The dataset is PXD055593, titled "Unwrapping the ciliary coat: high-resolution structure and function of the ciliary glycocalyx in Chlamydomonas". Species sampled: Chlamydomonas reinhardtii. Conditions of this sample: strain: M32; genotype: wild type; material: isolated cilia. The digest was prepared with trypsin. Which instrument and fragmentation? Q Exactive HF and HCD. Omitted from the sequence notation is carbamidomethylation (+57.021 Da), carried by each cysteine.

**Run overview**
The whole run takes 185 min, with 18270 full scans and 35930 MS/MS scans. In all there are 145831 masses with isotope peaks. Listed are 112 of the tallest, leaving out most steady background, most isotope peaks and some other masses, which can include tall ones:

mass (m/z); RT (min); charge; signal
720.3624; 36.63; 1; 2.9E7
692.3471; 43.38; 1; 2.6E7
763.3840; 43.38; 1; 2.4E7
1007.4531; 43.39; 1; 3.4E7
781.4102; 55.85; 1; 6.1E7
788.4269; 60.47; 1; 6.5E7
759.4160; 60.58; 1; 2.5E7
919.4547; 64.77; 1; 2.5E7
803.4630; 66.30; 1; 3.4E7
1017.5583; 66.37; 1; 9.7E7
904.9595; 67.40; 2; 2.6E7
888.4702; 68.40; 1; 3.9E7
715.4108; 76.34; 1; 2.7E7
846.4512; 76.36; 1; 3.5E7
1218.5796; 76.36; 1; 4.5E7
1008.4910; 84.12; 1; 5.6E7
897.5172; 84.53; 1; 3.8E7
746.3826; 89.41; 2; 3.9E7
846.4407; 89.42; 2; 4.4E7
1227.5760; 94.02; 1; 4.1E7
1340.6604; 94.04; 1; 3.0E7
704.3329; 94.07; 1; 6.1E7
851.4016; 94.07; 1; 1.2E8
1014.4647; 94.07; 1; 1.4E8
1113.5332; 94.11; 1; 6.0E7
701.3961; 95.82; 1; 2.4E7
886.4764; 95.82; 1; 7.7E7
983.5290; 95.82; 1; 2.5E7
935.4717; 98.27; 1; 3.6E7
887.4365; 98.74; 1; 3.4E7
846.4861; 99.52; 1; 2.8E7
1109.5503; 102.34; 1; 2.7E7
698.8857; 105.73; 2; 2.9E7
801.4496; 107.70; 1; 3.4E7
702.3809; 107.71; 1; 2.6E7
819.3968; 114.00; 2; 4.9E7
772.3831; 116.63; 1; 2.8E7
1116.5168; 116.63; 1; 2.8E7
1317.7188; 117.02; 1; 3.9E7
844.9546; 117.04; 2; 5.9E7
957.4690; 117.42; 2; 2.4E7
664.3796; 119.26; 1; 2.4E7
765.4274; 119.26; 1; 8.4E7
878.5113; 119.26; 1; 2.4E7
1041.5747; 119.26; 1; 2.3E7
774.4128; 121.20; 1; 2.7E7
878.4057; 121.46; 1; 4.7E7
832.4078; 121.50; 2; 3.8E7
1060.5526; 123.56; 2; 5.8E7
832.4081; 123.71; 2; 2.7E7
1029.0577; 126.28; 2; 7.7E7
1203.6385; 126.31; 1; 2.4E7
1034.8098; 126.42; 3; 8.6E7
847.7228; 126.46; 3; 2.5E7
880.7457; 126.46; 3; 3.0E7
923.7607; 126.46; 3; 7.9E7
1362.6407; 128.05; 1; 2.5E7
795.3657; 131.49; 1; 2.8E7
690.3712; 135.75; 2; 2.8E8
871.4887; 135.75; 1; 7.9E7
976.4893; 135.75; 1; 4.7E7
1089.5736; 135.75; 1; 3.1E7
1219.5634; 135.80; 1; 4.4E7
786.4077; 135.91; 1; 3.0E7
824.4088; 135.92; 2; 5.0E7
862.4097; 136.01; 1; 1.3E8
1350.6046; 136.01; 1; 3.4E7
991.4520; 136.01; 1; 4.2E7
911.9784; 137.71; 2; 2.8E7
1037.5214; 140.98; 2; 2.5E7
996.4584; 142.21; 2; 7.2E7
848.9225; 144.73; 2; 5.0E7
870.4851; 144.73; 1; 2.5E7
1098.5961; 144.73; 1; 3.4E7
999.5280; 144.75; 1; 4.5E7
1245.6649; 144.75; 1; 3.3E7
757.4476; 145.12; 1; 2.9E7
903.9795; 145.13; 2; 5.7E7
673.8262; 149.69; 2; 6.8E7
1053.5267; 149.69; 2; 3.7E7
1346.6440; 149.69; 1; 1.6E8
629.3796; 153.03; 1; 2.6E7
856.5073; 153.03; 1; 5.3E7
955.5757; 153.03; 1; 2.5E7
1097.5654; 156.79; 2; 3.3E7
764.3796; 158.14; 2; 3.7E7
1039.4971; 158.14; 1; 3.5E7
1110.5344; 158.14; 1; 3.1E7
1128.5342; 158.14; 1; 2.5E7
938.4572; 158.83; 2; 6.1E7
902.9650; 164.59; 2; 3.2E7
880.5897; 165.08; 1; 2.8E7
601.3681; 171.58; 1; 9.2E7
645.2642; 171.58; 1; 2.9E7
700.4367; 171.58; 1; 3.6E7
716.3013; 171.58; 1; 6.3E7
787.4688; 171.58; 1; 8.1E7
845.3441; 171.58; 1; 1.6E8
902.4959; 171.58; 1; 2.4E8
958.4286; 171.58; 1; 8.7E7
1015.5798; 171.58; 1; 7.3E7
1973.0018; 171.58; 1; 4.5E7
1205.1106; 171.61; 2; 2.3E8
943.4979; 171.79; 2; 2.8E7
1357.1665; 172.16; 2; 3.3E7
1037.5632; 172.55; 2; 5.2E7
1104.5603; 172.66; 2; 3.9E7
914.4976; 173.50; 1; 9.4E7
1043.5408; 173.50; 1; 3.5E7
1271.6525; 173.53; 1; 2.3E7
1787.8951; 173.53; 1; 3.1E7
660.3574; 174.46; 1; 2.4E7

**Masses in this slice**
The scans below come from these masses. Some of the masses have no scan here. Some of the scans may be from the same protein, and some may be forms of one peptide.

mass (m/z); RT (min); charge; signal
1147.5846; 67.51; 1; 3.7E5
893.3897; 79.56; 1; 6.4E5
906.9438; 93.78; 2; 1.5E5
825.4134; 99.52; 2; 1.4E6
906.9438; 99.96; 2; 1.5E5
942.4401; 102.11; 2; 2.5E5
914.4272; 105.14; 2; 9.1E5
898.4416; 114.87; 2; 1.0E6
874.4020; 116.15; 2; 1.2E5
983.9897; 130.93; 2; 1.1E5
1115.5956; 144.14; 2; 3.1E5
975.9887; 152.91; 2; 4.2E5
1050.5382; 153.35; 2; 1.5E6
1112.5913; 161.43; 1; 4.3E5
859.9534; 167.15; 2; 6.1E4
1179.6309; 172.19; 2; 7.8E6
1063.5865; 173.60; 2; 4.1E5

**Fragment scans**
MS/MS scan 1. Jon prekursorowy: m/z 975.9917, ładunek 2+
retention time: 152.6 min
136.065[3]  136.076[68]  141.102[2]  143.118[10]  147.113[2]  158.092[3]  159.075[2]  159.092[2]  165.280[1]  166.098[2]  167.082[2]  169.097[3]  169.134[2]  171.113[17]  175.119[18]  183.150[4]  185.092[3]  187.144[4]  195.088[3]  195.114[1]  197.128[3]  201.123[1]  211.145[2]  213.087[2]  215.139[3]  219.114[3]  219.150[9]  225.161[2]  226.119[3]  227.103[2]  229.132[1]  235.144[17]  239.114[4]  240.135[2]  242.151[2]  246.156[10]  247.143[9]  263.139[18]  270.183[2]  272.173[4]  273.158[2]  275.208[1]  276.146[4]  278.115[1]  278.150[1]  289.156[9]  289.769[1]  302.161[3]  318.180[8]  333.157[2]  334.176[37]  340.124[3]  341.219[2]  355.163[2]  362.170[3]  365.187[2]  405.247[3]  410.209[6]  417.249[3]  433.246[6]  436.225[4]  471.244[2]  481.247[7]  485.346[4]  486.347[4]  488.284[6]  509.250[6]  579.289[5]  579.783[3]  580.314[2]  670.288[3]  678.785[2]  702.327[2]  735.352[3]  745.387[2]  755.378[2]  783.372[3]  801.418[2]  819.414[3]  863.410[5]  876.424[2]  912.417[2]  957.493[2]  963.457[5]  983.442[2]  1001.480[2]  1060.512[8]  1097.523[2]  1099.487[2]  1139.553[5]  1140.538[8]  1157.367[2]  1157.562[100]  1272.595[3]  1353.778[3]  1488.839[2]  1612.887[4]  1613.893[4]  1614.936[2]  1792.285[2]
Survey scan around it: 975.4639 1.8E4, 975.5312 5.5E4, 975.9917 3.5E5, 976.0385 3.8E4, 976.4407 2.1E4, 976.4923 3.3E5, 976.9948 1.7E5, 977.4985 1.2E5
Fragment annotation:
y1 +R	175.119
y2 +A	246.156
y4 +LE	488.284
y6 +QE	745.387
y7 +M	876.424
y8 +S	963.457
y9 +P	1060.512
y10 +P	1157.562
y10++	579.289
y11 +D	1272.595
b2 +AV	171.113
b3 +Y	334.176
b4 +V	433.246
b5 +F	580.314
y1-NH3	158.092
y2-NH3	229.132
y10-H2O	1139.553
y10-NH3	1140.538
a2	143.118
a4	405.247
internal-PS-H2O	167.082
internal-PS	185.092
internal-PP	195.114
internal-DP	213.087
internal-VF-CO	219.150
internal-VY-CO	235.144
internal-VF	247.143
internal-VY	263.139
internal-FVD	362.170
internal-YVF	410.209
internal-PPSMQE	670.288
imm(Y)	136.076
Suggested sequence: AVYVFVDPPSMQELEAR
How sure: secure, 99%

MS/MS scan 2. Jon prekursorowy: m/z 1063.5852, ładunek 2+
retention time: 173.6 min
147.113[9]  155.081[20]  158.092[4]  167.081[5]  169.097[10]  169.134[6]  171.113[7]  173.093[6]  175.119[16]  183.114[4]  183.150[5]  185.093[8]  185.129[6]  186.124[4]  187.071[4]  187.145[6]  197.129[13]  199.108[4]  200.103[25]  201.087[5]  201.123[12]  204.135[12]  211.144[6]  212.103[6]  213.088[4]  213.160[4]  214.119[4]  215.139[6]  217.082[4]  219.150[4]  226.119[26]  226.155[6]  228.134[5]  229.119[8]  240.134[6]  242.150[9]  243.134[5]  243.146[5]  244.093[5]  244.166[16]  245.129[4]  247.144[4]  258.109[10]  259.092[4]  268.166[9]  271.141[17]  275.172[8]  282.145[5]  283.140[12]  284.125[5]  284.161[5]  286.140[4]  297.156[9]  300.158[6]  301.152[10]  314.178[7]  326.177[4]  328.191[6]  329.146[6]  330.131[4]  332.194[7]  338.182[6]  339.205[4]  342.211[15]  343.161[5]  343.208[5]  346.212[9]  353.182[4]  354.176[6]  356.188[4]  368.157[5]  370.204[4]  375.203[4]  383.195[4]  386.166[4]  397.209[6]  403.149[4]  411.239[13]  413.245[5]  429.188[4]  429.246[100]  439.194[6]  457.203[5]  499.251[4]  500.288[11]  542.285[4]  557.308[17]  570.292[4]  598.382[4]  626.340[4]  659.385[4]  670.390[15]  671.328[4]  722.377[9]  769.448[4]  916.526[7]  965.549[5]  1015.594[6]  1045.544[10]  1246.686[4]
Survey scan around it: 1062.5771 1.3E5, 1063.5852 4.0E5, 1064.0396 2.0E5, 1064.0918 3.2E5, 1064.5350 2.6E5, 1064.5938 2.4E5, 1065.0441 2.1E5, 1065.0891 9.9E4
Fragment annotation:
y1 +K	147.113
y2 +G	204.135
y3 +A	275.172
y4 +G	332.194
y5 +P	429.246
y6 +A	500.288
y7 +G	557.308
y8 +L	670.390
y10 +FV	916.526
y11 +V	1015.594
b3 +GAA	200.103
b4 +A	271.141
b6 +AD	457.203
b7 +L	570.292
y2-H2O	186.124
b6-H2O	439.194
a4	243.146
internal-AAA	214.119
internal-GAP	226.119
internal-LGA	242.150
internal-AAD	258.109
internal-GAPG	283.140
internal-APGA	297.156
internal-ADL	300.158
internal-AAAD	329.146
internal-EEA	330.131
internal-LGAP	339.205
internal-VVF	346.212
Suggested sequence: GAAAADLEEALVVFVLGAPGAGK
How sure: secure, 98%

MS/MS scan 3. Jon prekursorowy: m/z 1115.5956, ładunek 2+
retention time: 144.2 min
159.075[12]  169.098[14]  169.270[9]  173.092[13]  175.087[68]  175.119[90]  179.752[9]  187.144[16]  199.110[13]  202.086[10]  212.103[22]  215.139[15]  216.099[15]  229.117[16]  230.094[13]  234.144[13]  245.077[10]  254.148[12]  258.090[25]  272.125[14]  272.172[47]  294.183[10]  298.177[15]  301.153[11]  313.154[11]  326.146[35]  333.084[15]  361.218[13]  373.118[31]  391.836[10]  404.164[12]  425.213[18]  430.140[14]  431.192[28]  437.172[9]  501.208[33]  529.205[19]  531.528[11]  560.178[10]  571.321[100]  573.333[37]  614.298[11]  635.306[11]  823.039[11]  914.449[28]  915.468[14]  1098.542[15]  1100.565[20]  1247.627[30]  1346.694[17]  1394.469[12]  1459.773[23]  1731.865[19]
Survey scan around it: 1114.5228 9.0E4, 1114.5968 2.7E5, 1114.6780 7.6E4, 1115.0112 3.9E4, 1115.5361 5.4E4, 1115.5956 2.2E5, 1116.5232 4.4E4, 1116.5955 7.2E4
Fragment annotation:
y1 +R	175.119
y5	573.333
y8 +PED	914.449
y10 +SV	1100.565
y11 +F	1247.627
y12 +V	1346.694
y13 +L	1459.773
b5	614.298
internal-DGV	272.125
internal-CDG	333.084
internal-PCD	373.118
internal-PCDG	430.140
internal-PCDGV	529.205
Suggested sequence: IKPCDGVLVFSVPEDVAVER selected as M+1
How sure: probable, 90%

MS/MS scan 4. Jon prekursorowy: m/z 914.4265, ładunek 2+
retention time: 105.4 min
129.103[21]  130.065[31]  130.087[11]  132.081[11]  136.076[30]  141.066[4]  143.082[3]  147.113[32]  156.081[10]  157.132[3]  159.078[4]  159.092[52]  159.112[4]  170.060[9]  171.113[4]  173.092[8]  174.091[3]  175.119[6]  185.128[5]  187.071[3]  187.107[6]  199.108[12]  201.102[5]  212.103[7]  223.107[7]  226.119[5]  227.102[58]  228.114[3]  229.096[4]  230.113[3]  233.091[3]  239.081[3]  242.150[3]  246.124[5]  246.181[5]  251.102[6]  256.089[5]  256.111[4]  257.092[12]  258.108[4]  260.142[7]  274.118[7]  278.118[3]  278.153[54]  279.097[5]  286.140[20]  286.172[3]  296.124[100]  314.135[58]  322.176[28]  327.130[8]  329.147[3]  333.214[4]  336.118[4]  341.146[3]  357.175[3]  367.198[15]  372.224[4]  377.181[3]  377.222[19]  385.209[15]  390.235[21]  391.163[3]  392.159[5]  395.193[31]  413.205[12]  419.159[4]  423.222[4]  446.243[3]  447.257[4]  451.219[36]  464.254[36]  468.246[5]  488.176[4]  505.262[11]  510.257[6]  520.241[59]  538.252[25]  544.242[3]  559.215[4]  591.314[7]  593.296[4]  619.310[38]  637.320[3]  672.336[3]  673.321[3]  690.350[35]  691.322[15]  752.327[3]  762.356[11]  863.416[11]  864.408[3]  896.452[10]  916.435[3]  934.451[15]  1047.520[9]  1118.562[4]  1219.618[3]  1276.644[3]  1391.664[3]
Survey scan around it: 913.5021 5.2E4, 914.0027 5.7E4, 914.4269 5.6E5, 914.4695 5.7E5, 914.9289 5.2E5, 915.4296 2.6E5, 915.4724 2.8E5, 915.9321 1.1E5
Fragment annotation:
y1 +K	147.113
y2 +V	246.181
y3 +S	333.214
y4 +G	390.235
y5 +D	505.262
y7 +GE	691.322
y8 +A	762.356
y9 +T	863.416
y10 +A	934.451
y11 +L	1047.520
y12 +A	1118.562
y13 +T	1219.618
y14 +G	1276.644
y15 +D	1391.664
b2 +WS	274.118
y1-H2O	129.103
y1-NH3	130.087
y4-H2O	372.224
y7-H2O	673.321
y10-H2O	916.435
b2-H2O	256.111
a2	246.124
internal-GTA-H2O	212.103
internal-GTA	230.113
internal-AGE	258.108
internal-YDG	336.118
imm(Y)	136.076
imm(W)	159.092
Suggested sequence: WSYDGTALATAGEDGSVK
How sure: secure, 99%

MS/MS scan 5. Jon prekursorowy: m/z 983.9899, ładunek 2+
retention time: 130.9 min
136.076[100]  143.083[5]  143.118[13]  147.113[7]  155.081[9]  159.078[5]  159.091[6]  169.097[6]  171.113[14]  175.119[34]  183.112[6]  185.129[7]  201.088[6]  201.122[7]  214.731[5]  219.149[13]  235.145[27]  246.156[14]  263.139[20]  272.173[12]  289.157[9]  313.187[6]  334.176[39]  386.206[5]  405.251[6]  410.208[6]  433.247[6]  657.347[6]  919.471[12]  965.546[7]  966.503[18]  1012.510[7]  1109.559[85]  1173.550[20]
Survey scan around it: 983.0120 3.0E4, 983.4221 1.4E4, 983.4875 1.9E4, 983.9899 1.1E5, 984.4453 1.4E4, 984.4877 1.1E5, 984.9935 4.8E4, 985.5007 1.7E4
Compared with scan 1, this peptide measures about 16.00 Da heavier. Shared peaks include scan 1's b2, b3, b4, y1 and y2. Shifted by that mass: that scan's y10 to 1173.550.
Fragment annotation:
y1 +R	175.119
y2 +A	246.156
y10	1173.550
b2 +AV	171.113
b3 +Y	334.176
b4 +V	433.247
y9-CH4SO	1012.510
y10-CH4SO	1109.559
a2	143.118
a4	405.251
internal-EA	201.088
internal-VY-CO	235.145
internal-VY	263.139
internal-YVF	410.208
imm(Y)	136.076
Suggested sequence: AVYVFVDPPSM[Oxidation]QELEAR
How sure: probable, 90%

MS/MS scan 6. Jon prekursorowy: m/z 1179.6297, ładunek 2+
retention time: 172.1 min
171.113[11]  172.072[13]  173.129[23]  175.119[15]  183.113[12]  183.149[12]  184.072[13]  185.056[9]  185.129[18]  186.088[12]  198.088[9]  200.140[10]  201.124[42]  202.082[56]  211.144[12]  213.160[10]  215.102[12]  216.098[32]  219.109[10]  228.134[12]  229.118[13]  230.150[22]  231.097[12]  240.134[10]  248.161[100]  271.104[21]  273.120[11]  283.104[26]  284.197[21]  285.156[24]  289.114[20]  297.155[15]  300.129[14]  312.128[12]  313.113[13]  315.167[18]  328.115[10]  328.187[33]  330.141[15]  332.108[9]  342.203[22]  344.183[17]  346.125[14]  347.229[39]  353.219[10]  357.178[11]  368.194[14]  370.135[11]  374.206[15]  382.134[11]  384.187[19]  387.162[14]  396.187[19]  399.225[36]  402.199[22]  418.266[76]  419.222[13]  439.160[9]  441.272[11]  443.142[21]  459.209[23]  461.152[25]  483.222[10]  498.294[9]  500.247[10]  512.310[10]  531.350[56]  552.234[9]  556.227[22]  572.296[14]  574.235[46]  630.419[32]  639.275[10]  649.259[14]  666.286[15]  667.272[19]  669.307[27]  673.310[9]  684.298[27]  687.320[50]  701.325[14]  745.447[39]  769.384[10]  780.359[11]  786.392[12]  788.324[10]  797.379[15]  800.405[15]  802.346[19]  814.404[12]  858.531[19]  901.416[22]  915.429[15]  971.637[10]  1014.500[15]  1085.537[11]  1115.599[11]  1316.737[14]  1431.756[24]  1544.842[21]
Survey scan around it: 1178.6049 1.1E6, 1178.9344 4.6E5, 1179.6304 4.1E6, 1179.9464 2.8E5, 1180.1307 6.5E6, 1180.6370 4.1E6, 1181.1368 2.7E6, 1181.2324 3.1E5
Fragment annotation:
y2 +TK	248.161
y3 +V	347.229
y4 +A	418.266
y5 +L	531.350
y6 +V	630.419
y7 +D	745.447
y8 +I	858.531
y12	1316.737
y13 +D	1431.756
y14 +L	1544.842
b2 +LS	201.124
b3 +N	315.167
b4 +S	402.199
b7 +QGN	701.325
b8 +L	814.404
y2-H2O	230.150
b2-H2O	183.113
b3-H2O	297.155
b4-H2O	384.187
b7-NH3	684.298
b8-NH3	797.379
a2	173.129
a4	374.206
internal-SNS-H2O	271.104
internal-SQG	273.120
internal-VLA	284.197
internal-GNL	285.156
internal-SNS	289.114
internal-QGN	300.129
internal-NSQ-H2O	312.128
internal-DTE-H2O	328.115
internal-IDV	328.187
internal-NSQ	330.141
internal-DDT	332.108
internal-LLD	342.203
internal-TEL	344.183
internal-DTE	346.125
internal-NSQG	387.162
internal-DVLA	399.225
internal-LIDV	441.272
internal-DTEL	459.209
internal-DDTE	461.152
Suggested sequence: LSNSQGNLLDDTELIDVLAVTK
How sure: secure, 99%

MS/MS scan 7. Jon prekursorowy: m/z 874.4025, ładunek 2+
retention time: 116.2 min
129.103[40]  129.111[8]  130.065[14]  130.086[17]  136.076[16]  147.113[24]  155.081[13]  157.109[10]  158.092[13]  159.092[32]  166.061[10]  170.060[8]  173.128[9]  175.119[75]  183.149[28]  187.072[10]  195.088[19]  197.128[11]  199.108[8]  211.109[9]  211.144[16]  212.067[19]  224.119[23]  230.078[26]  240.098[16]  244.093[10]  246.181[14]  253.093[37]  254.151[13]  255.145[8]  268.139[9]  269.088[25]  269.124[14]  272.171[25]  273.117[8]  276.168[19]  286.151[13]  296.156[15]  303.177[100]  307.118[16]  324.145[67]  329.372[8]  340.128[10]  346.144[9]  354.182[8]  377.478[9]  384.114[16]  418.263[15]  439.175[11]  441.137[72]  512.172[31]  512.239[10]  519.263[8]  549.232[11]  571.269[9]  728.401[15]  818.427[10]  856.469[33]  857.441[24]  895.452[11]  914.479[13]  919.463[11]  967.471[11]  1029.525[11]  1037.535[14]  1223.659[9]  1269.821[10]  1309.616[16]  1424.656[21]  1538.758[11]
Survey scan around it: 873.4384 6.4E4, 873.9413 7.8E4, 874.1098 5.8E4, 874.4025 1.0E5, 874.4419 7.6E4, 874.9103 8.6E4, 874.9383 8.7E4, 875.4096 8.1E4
Fragment annotation:
y1 +R	175.119
y2 +Q	303.177
y8	919.463
y12	1309.616
y13 +D	1424.656
b2 +WH	324.145
b3 +D	439.175
y1-H2O	157.109
y1-NH3	158.092
y2-NH3	286.151
a2	296.156
internal-HDS	340.128
internal-MVD	346.144
imm(W)	159.092
Suggested sequence: WHDSTAMLSAMVDQR
How sure: probable, 90%

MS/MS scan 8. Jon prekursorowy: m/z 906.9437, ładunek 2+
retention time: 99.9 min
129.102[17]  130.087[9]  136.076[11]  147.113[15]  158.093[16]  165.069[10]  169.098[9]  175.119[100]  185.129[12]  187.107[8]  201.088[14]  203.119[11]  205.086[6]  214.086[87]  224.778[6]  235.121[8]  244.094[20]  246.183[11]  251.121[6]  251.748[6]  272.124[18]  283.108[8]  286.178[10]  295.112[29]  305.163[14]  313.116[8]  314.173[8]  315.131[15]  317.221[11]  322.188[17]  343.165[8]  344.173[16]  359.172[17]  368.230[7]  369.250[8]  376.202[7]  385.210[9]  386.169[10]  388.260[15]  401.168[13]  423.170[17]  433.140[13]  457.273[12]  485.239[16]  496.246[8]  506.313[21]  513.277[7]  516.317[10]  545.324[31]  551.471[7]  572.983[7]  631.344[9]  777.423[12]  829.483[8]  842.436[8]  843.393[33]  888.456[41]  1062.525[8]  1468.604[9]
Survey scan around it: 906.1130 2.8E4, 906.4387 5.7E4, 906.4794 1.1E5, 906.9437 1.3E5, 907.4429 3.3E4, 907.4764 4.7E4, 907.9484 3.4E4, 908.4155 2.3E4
Fragment annotation:
y1 +K	147.113
y2 +V	246.183
y3 +A	317.221
y4 +A	388.260
y5 +Q	516.317
y6 +D	631.344
y8 +VV	829.483
b2 +FM[Oxidation]	295.112
b3 +Q	423.170
y1-H2O	129.102
y1-NH3	130.087
b3-CH4SO	359.172
Suggested sequence: FM[Oxidation]QMNESVVVDQAAVK selected as M+1
How sure: probable, 85%

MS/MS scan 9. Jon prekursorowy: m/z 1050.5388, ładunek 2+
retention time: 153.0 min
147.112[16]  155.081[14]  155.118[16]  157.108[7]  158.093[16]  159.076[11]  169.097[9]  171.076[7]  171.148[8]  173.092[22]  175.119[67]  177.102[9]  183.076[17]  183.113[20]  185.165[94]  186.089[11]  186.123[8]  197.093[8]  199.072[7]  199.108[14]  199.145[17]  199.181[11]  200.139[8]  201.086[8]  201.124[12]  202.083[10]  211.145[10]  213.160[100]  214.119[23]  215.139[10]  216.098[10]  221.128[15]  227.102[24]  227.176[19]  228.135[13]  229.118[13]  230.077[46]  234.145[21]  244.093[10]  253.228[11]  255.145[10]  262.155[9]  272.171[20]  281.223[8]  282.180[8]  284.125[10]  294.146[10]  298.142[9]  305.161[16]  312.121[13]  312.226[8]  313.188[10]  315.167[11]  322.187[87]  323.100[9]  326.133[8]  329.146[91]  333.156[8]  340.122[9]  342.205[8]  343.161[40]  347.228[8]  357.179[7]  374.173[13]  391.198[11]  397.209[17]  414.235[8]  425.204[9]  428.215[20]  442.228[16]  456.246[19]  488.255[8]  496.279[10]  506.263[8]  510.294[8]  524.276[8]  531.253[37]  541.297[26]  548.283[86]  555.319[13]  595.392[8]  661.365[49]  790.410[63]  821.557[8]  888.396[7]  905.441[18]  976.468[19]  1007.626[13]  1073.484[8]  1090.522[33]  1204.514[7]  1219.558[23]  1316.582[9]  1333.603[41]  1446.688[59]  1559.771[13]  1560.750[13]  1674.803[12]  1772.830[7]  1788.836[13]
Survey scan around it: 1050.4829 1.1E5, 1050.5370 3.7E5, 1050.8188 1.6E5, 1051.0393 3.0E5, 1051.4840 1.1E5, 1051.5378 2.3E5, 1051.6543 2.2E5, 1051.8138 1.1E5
Fragment annotation:
y1 +R	175.119
y2 +F	322.187
y4 +PE	548.283
y5 +L	661.365
y6 +E	790.410
y7 +D	905.441
y8 +A	976.468
y9 +N	1090.522
y10 +E	1219.558
y11 +N	1333.603
y12 +L	1446.688
y13 +I	1559.771
y14 +D	1674.803
y15 +N	1788.836
b2 +IV	213.160
b3 +V	312.226
b5 +ND	541.297
y1-H2O	157.108
y1-NH3	158.093
y2-NH3	305.161
y4-NH3	531.253
y9-NH3	1073.484
y11-NH3	1316.582
b5-NH3	524.276
a2	185.165
internal-VV-CO	171.148
internal-NA	186.089
internal-VN-CO	186.123
internal-PE-CO	199.108
internal-VV	199.145
internal-IL-CO	199.181
internal-LN-CO	200.139
internal-DI-CO	201.124
internal-ND-CO	202.083
internal-LP	211.145
internal-VN	214.119
internal-NE-CO	216.098
internal-PE	227.102
internal-IL	227.176
internal-LN	228.135
internal-DI	229.118
internal-ND	230.077
internal-NE	244.093
internal-VVN	313.188
internal-VND	329.146
internal-DIL	342.205
internal-NDI	343.161
internal-LNE	357.179
internal-PEF	374.173
internal-VVND	428.215
internal-VNDI	442.228
internal-NDIL	456.246
Suggested sequence: IVVNDILNENADELPEFR
How sure: secure, 99%

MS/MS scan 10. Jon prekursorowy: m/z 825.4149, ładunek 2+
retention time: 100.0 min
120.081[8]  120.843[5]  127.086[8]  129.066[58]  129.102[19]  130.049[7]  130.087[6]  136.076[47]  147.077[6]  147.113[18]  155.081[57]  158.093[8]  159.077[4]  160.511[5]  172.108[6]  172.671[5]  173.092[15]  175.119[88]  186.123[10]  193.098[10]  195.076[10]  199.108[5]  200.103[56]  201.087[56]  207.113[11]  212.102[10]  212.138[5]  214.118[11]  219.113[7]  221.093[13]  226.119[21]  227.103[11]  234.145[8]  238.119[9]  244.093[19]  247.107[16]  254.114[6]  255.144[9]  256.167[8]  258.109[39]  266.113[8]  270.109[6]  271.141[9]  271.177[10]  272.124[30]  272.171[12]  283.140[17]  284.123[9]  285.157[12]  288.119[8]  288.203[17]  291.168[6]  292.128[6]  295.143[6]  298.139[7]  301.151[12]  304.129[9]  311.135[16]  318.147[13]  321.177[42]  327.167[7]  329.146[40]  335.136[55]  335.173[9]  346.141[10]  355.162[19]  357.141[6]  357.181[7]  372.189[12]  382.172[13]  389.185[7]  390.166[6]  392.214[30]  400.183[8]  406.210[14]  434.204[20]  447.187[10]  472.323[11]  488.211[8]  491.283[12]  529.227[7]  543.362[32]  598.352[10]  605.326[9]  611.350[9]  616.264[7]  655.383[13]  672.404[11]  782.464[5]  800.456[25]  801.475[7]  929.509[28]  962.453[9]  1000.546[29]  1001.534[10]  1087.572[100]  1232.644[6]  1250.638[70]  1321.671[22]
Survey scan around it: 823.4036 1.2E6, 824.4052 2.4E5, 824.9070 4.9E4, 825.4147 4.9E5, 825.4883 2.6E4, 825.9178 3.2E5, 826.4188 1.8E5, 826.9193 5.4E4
Fragment annotation:
y1 +R	175.119
y2 +L	288.203
y4 +AI	472.323
y5 +A	543.362
y6 +E	672.404
y7 +Q	800.456
y8 +E	929.509
y9 +A	1000.546
y10 +S	1087.572
y11 +Y	1250.638
y12 +A	1321.671
b2 +AG	129.066
b3 +A	200.103
b4 +E	329.146
b5 +A	400.183
y1-NH3	158.093
y2-NH3	271.177
y6-NH3	655.383
b4-H2O	311.135
b5-H2O	382.172
a3	172.108
a4	301.151
a5	372.189
internal-SA	159.077
internal-AE-CO	173.092
internal-AE	201.087
internal-AEA-H2O	254.114
internal-AAI	256.167
internal-EQ	258.109
internal-SAE-H2O	270.109
internal-AEA	272.124
internal-SAE	288.119
imm(Y)	136.076
Suggested sequence: AGAEAYSAEQEAAILR
How sure: secure, 99%

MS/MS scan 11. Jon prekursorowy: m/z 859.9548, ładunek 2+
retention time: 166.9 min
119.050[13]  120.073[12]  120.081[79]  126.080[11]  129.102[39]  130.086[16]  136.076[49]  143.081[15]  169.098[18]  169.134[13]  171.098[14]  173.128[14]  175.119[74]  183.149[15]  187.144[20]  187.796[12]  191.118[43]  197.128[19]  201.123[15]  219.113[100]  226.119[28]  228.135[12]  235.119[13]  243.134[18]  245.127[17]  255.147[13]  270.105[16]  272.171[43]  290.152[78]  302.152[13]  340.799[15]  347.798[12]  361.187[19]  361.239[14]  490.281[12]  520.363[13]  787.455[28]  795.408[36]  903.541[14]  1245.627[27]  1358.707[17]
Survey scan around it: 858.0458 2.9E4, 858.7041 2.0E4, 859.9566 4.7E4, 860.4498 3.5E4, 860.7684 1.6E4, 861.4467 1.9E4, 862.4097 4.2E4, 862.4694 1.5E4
Fragment annotation:
y1 +R	175.119
y6	787.455
y10	1245.627
y11 +I	1358.707
b2 +AF	219.113
b3 +A	290.152
b4 +A	361.187
a2	191.118
internal-AA	143.081
imm(F)	120.081
Suggested sequence: AFAAIDEVDKTHFVR
How sure: favoured, 80%

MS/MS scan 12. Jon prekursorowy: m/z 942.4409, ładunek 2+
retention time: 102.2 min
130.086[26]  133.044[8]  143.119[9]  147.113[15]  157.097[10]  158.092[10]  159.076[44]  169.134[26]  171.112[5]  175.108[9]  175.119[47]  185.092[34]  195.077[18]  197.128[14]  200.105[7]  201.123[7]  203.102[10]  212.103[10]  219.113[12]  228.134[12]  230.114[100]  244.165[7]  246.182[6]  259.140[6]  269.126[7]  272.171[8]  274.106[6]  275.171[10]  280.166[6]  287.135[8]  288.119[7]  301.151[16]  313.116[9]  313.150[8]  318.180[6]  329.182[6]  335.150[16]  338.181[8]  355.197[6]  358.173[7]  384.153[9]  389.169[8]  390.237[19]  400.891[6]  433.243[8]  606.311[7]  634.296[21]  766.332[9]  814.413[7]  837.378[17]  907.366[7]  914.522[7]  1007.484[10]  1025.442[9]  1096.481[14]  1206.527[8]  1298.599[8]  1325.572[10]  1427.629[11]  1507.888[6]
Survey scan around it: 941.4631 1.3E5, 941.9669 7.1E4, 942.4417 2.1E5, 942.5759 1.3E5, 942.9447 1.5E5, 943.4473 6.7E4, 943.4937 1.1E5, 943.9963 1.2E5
Fragment annotation:
y1 +K	147.113
y2 +V	246.182
y4 +GS	390.237
y6 +TD	606.311
y8 +AC	837.378
y10 +AV	1007.484
b2 +TQ	230.114
b3 +A	301.151
b4 +G	358.173
y1-NH3	130.086
b2-H2O	212.103
internal-GTD	274.106
internal-AGGT	287.135
internal-VFA	318.180
imm(C(cam))	133.044
Suggested sequence: TQAGGTDVFAVACTDGSVK
How sure: probable, 90%
Probably co-isolated: TGAVQTTQAFEDVAECR (2+, m/z 941.94): b2 159.076, y1 175.119, b4 329.182, y2 335.150, y5 634.296, y8 1025.442, y9 1096.481, y11 1325.572

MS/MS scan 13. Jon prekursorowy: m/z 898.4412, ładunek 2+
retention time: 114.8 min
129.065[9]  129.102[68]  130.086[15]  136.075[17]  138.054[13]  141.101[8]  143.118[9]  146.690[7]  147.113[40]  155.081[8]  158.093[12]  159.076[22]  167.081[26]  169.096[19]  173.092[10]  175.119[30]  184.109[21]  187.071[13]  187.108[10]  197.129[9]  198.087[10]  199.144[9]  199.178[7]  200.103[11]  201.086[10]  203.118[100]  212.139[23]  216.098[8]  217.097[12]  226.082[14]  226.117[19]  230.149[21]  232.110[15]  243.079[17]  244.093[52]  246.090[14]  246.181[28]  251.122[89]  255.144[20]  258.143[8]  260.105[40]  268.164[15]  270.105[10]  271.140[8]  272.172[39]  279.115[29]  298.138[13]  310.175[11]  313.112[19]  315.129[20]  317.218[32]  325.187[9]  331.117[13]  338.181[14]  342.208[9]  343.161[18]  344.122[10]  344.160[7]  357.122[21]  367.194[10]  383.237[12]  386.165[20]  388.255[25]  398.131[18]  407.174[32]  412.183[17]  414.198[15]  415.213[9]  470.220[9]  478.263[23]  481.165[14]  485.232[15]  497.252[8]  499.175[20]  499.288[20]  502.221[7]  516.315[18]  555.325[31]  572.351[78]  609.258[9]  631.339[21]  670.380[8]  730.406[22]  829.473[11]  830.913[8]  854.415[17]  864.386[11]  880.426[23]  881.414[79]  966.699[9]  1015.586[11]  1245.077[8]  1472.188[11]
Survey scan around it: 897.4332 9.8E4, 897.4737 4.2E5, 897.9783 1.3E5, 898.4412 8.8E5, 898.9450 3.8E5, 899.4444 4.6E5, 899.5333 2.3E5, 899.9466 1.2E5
Fragment annotation:
y1 +K	147.113
y2 +V	246.181
y3 +A	317.218
y4 +A	388.255
y5 +Q	516.315
y6 +D	631.339
y7 +V	730.406
y8 +V	829.473
y10 +SV	1015.586
b2 +FM	279.115
b3 +Q	407.174
y1-H2O	129.102
y1-NH3	130.086
y5-NH3	499.288
a2	251.122
internal-QAA	271.140
internal-DQA	315.129
internal-VDQ	343.161
internal-DQAA	386.165
internal-VDQA	414.198
Suggested sequence: FMQMNESVVVDQAAVK
How sure: secure, 99%

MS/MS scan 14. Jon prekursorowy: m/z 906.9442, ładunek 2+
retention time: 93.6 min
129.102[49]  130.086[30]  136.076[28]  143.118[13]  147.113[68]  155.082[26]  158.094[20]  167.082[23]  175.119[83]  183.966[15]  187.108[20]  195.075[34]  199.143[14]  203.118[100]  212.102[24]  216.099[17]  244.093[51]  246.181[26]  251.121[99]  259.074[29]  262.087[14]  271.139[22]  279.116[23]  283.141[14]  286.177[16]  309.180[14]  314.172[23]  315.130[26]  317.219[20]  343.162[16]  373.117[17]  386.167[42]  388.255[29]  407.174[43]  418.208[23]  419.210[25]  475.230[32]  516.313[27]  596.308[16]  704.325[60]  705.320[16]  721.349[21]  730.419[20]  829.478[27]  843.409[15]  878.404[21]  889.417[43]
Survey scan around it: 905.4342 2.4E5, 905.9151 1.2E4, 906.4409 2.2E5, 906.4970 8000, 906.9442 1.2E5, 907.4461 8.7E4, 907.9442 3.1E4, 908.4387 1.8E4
Fragment annotation:
y1 +K	147.113
y2 +V	246.181
y3 +A	317.219
y4 +A	388.255
y5 +Q	516.313
y8 +VVD	829.478
b2 +FM	279.116
b3 +Q	407.174
y1-H2O	129.102
y1-NH3	130.086
a2	251.121
internal-QAA	271.139
internal-SVV	286.177
internal-VVD	314.172
internal-DQA	315.130
internal-VDQ	343.162
internal-DQAA	386.167
Suggested sequence: FMQM[Oxidation]NESVVVDQAAVK selected as M+1
How sure: probable, 95%

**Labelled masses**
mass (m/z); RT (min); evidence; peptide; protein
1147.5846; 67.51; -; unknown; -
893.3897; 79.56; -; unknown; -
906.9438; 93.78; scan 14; FMQM[Oxidation]NESVVVDQAAVK selected as M+1; Intraflagellar transport protein 80 (A5Z0S9)
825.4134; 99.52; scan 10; AGAEAYSAEQEAAILR; Guanylate kinase 1 (A0A2K3DHS7)
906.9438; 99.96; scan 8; FM[Oxidation]QMNESVVVDQAAVK selected as M+1; Intraflagellar transport protein 80 (A5Z0S9)
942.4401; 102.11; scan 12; TQAGGTDVFAVACTDGSVK; Intraflagellar transport protein 80 (A5Z0S9)
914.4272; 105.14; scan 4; WSYDGTALATAGEDGSVK; Intraflagellar transport protein 80 (A5Z0S9)
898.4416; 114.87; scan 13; FMQMNESVVVDQAAVK; Intraflagellar transport protein 80 (A5Z0S9)
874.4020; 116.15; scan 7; WHDSTAMLSAMVDQR; Intraflagellar transport protein 80 (A5Z0S9)
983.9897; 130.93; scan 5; AVYVFVDPPSM[Oxidation]QELEAR; Guanylate kinase 1 (A0A2K3DHS7)
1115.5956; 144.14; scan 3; IKPCDGVLVFSVPEDVAVER selected as M+1; Guanylate kinase 1 (A0A2K3DHS7)
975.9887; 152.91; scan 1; AVYVFVDPPSMQELEAR; Guanylate kinase 1 (A0A2K3DHS7)
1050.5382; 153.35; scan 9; IVVNDILNENADELPEFR; Intraflagellar transport protein 80 (A5Z0S9)
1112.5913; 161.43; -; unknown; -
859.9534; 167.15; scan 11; AFAAIDEVDKTHFVR (uncertain); Intraflagellar transport protein 80 (A5Z0S9), if the peptide is right
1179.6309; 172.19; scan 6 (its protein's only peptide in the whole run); LSNSQGNLLDDTELIDVLAVTK; AAA+ ATPase domain-containing protein (A0A2K3D8D3) (rests on one peptide)
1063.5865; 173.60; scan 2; GAAAADLEEALVVFVLGAPGAGK; Guanylate kinase 1 (A0A2K3DHS7)

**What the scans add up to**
- Scans 1, 2, 3, 5 and 10: 4 peptides of Guanylate kinase 1 (CHLRE_08g377350v5, A0A2K3DHS7). These scans cover residues 47-66, 225-247, 623-638 and 873-889 of its 1090 residues.
- Scans 4, 7, 8, 9, 12, 13 and 14: 5 peptides of Intraflagellar transport protein 80 (CHLRE_03g204150v5, A5Z0S9). These scans cover residues 70-88, 112-129, 317-334, 509-523 and 730-745 of its 765 residues. Scan 11 may belong here too.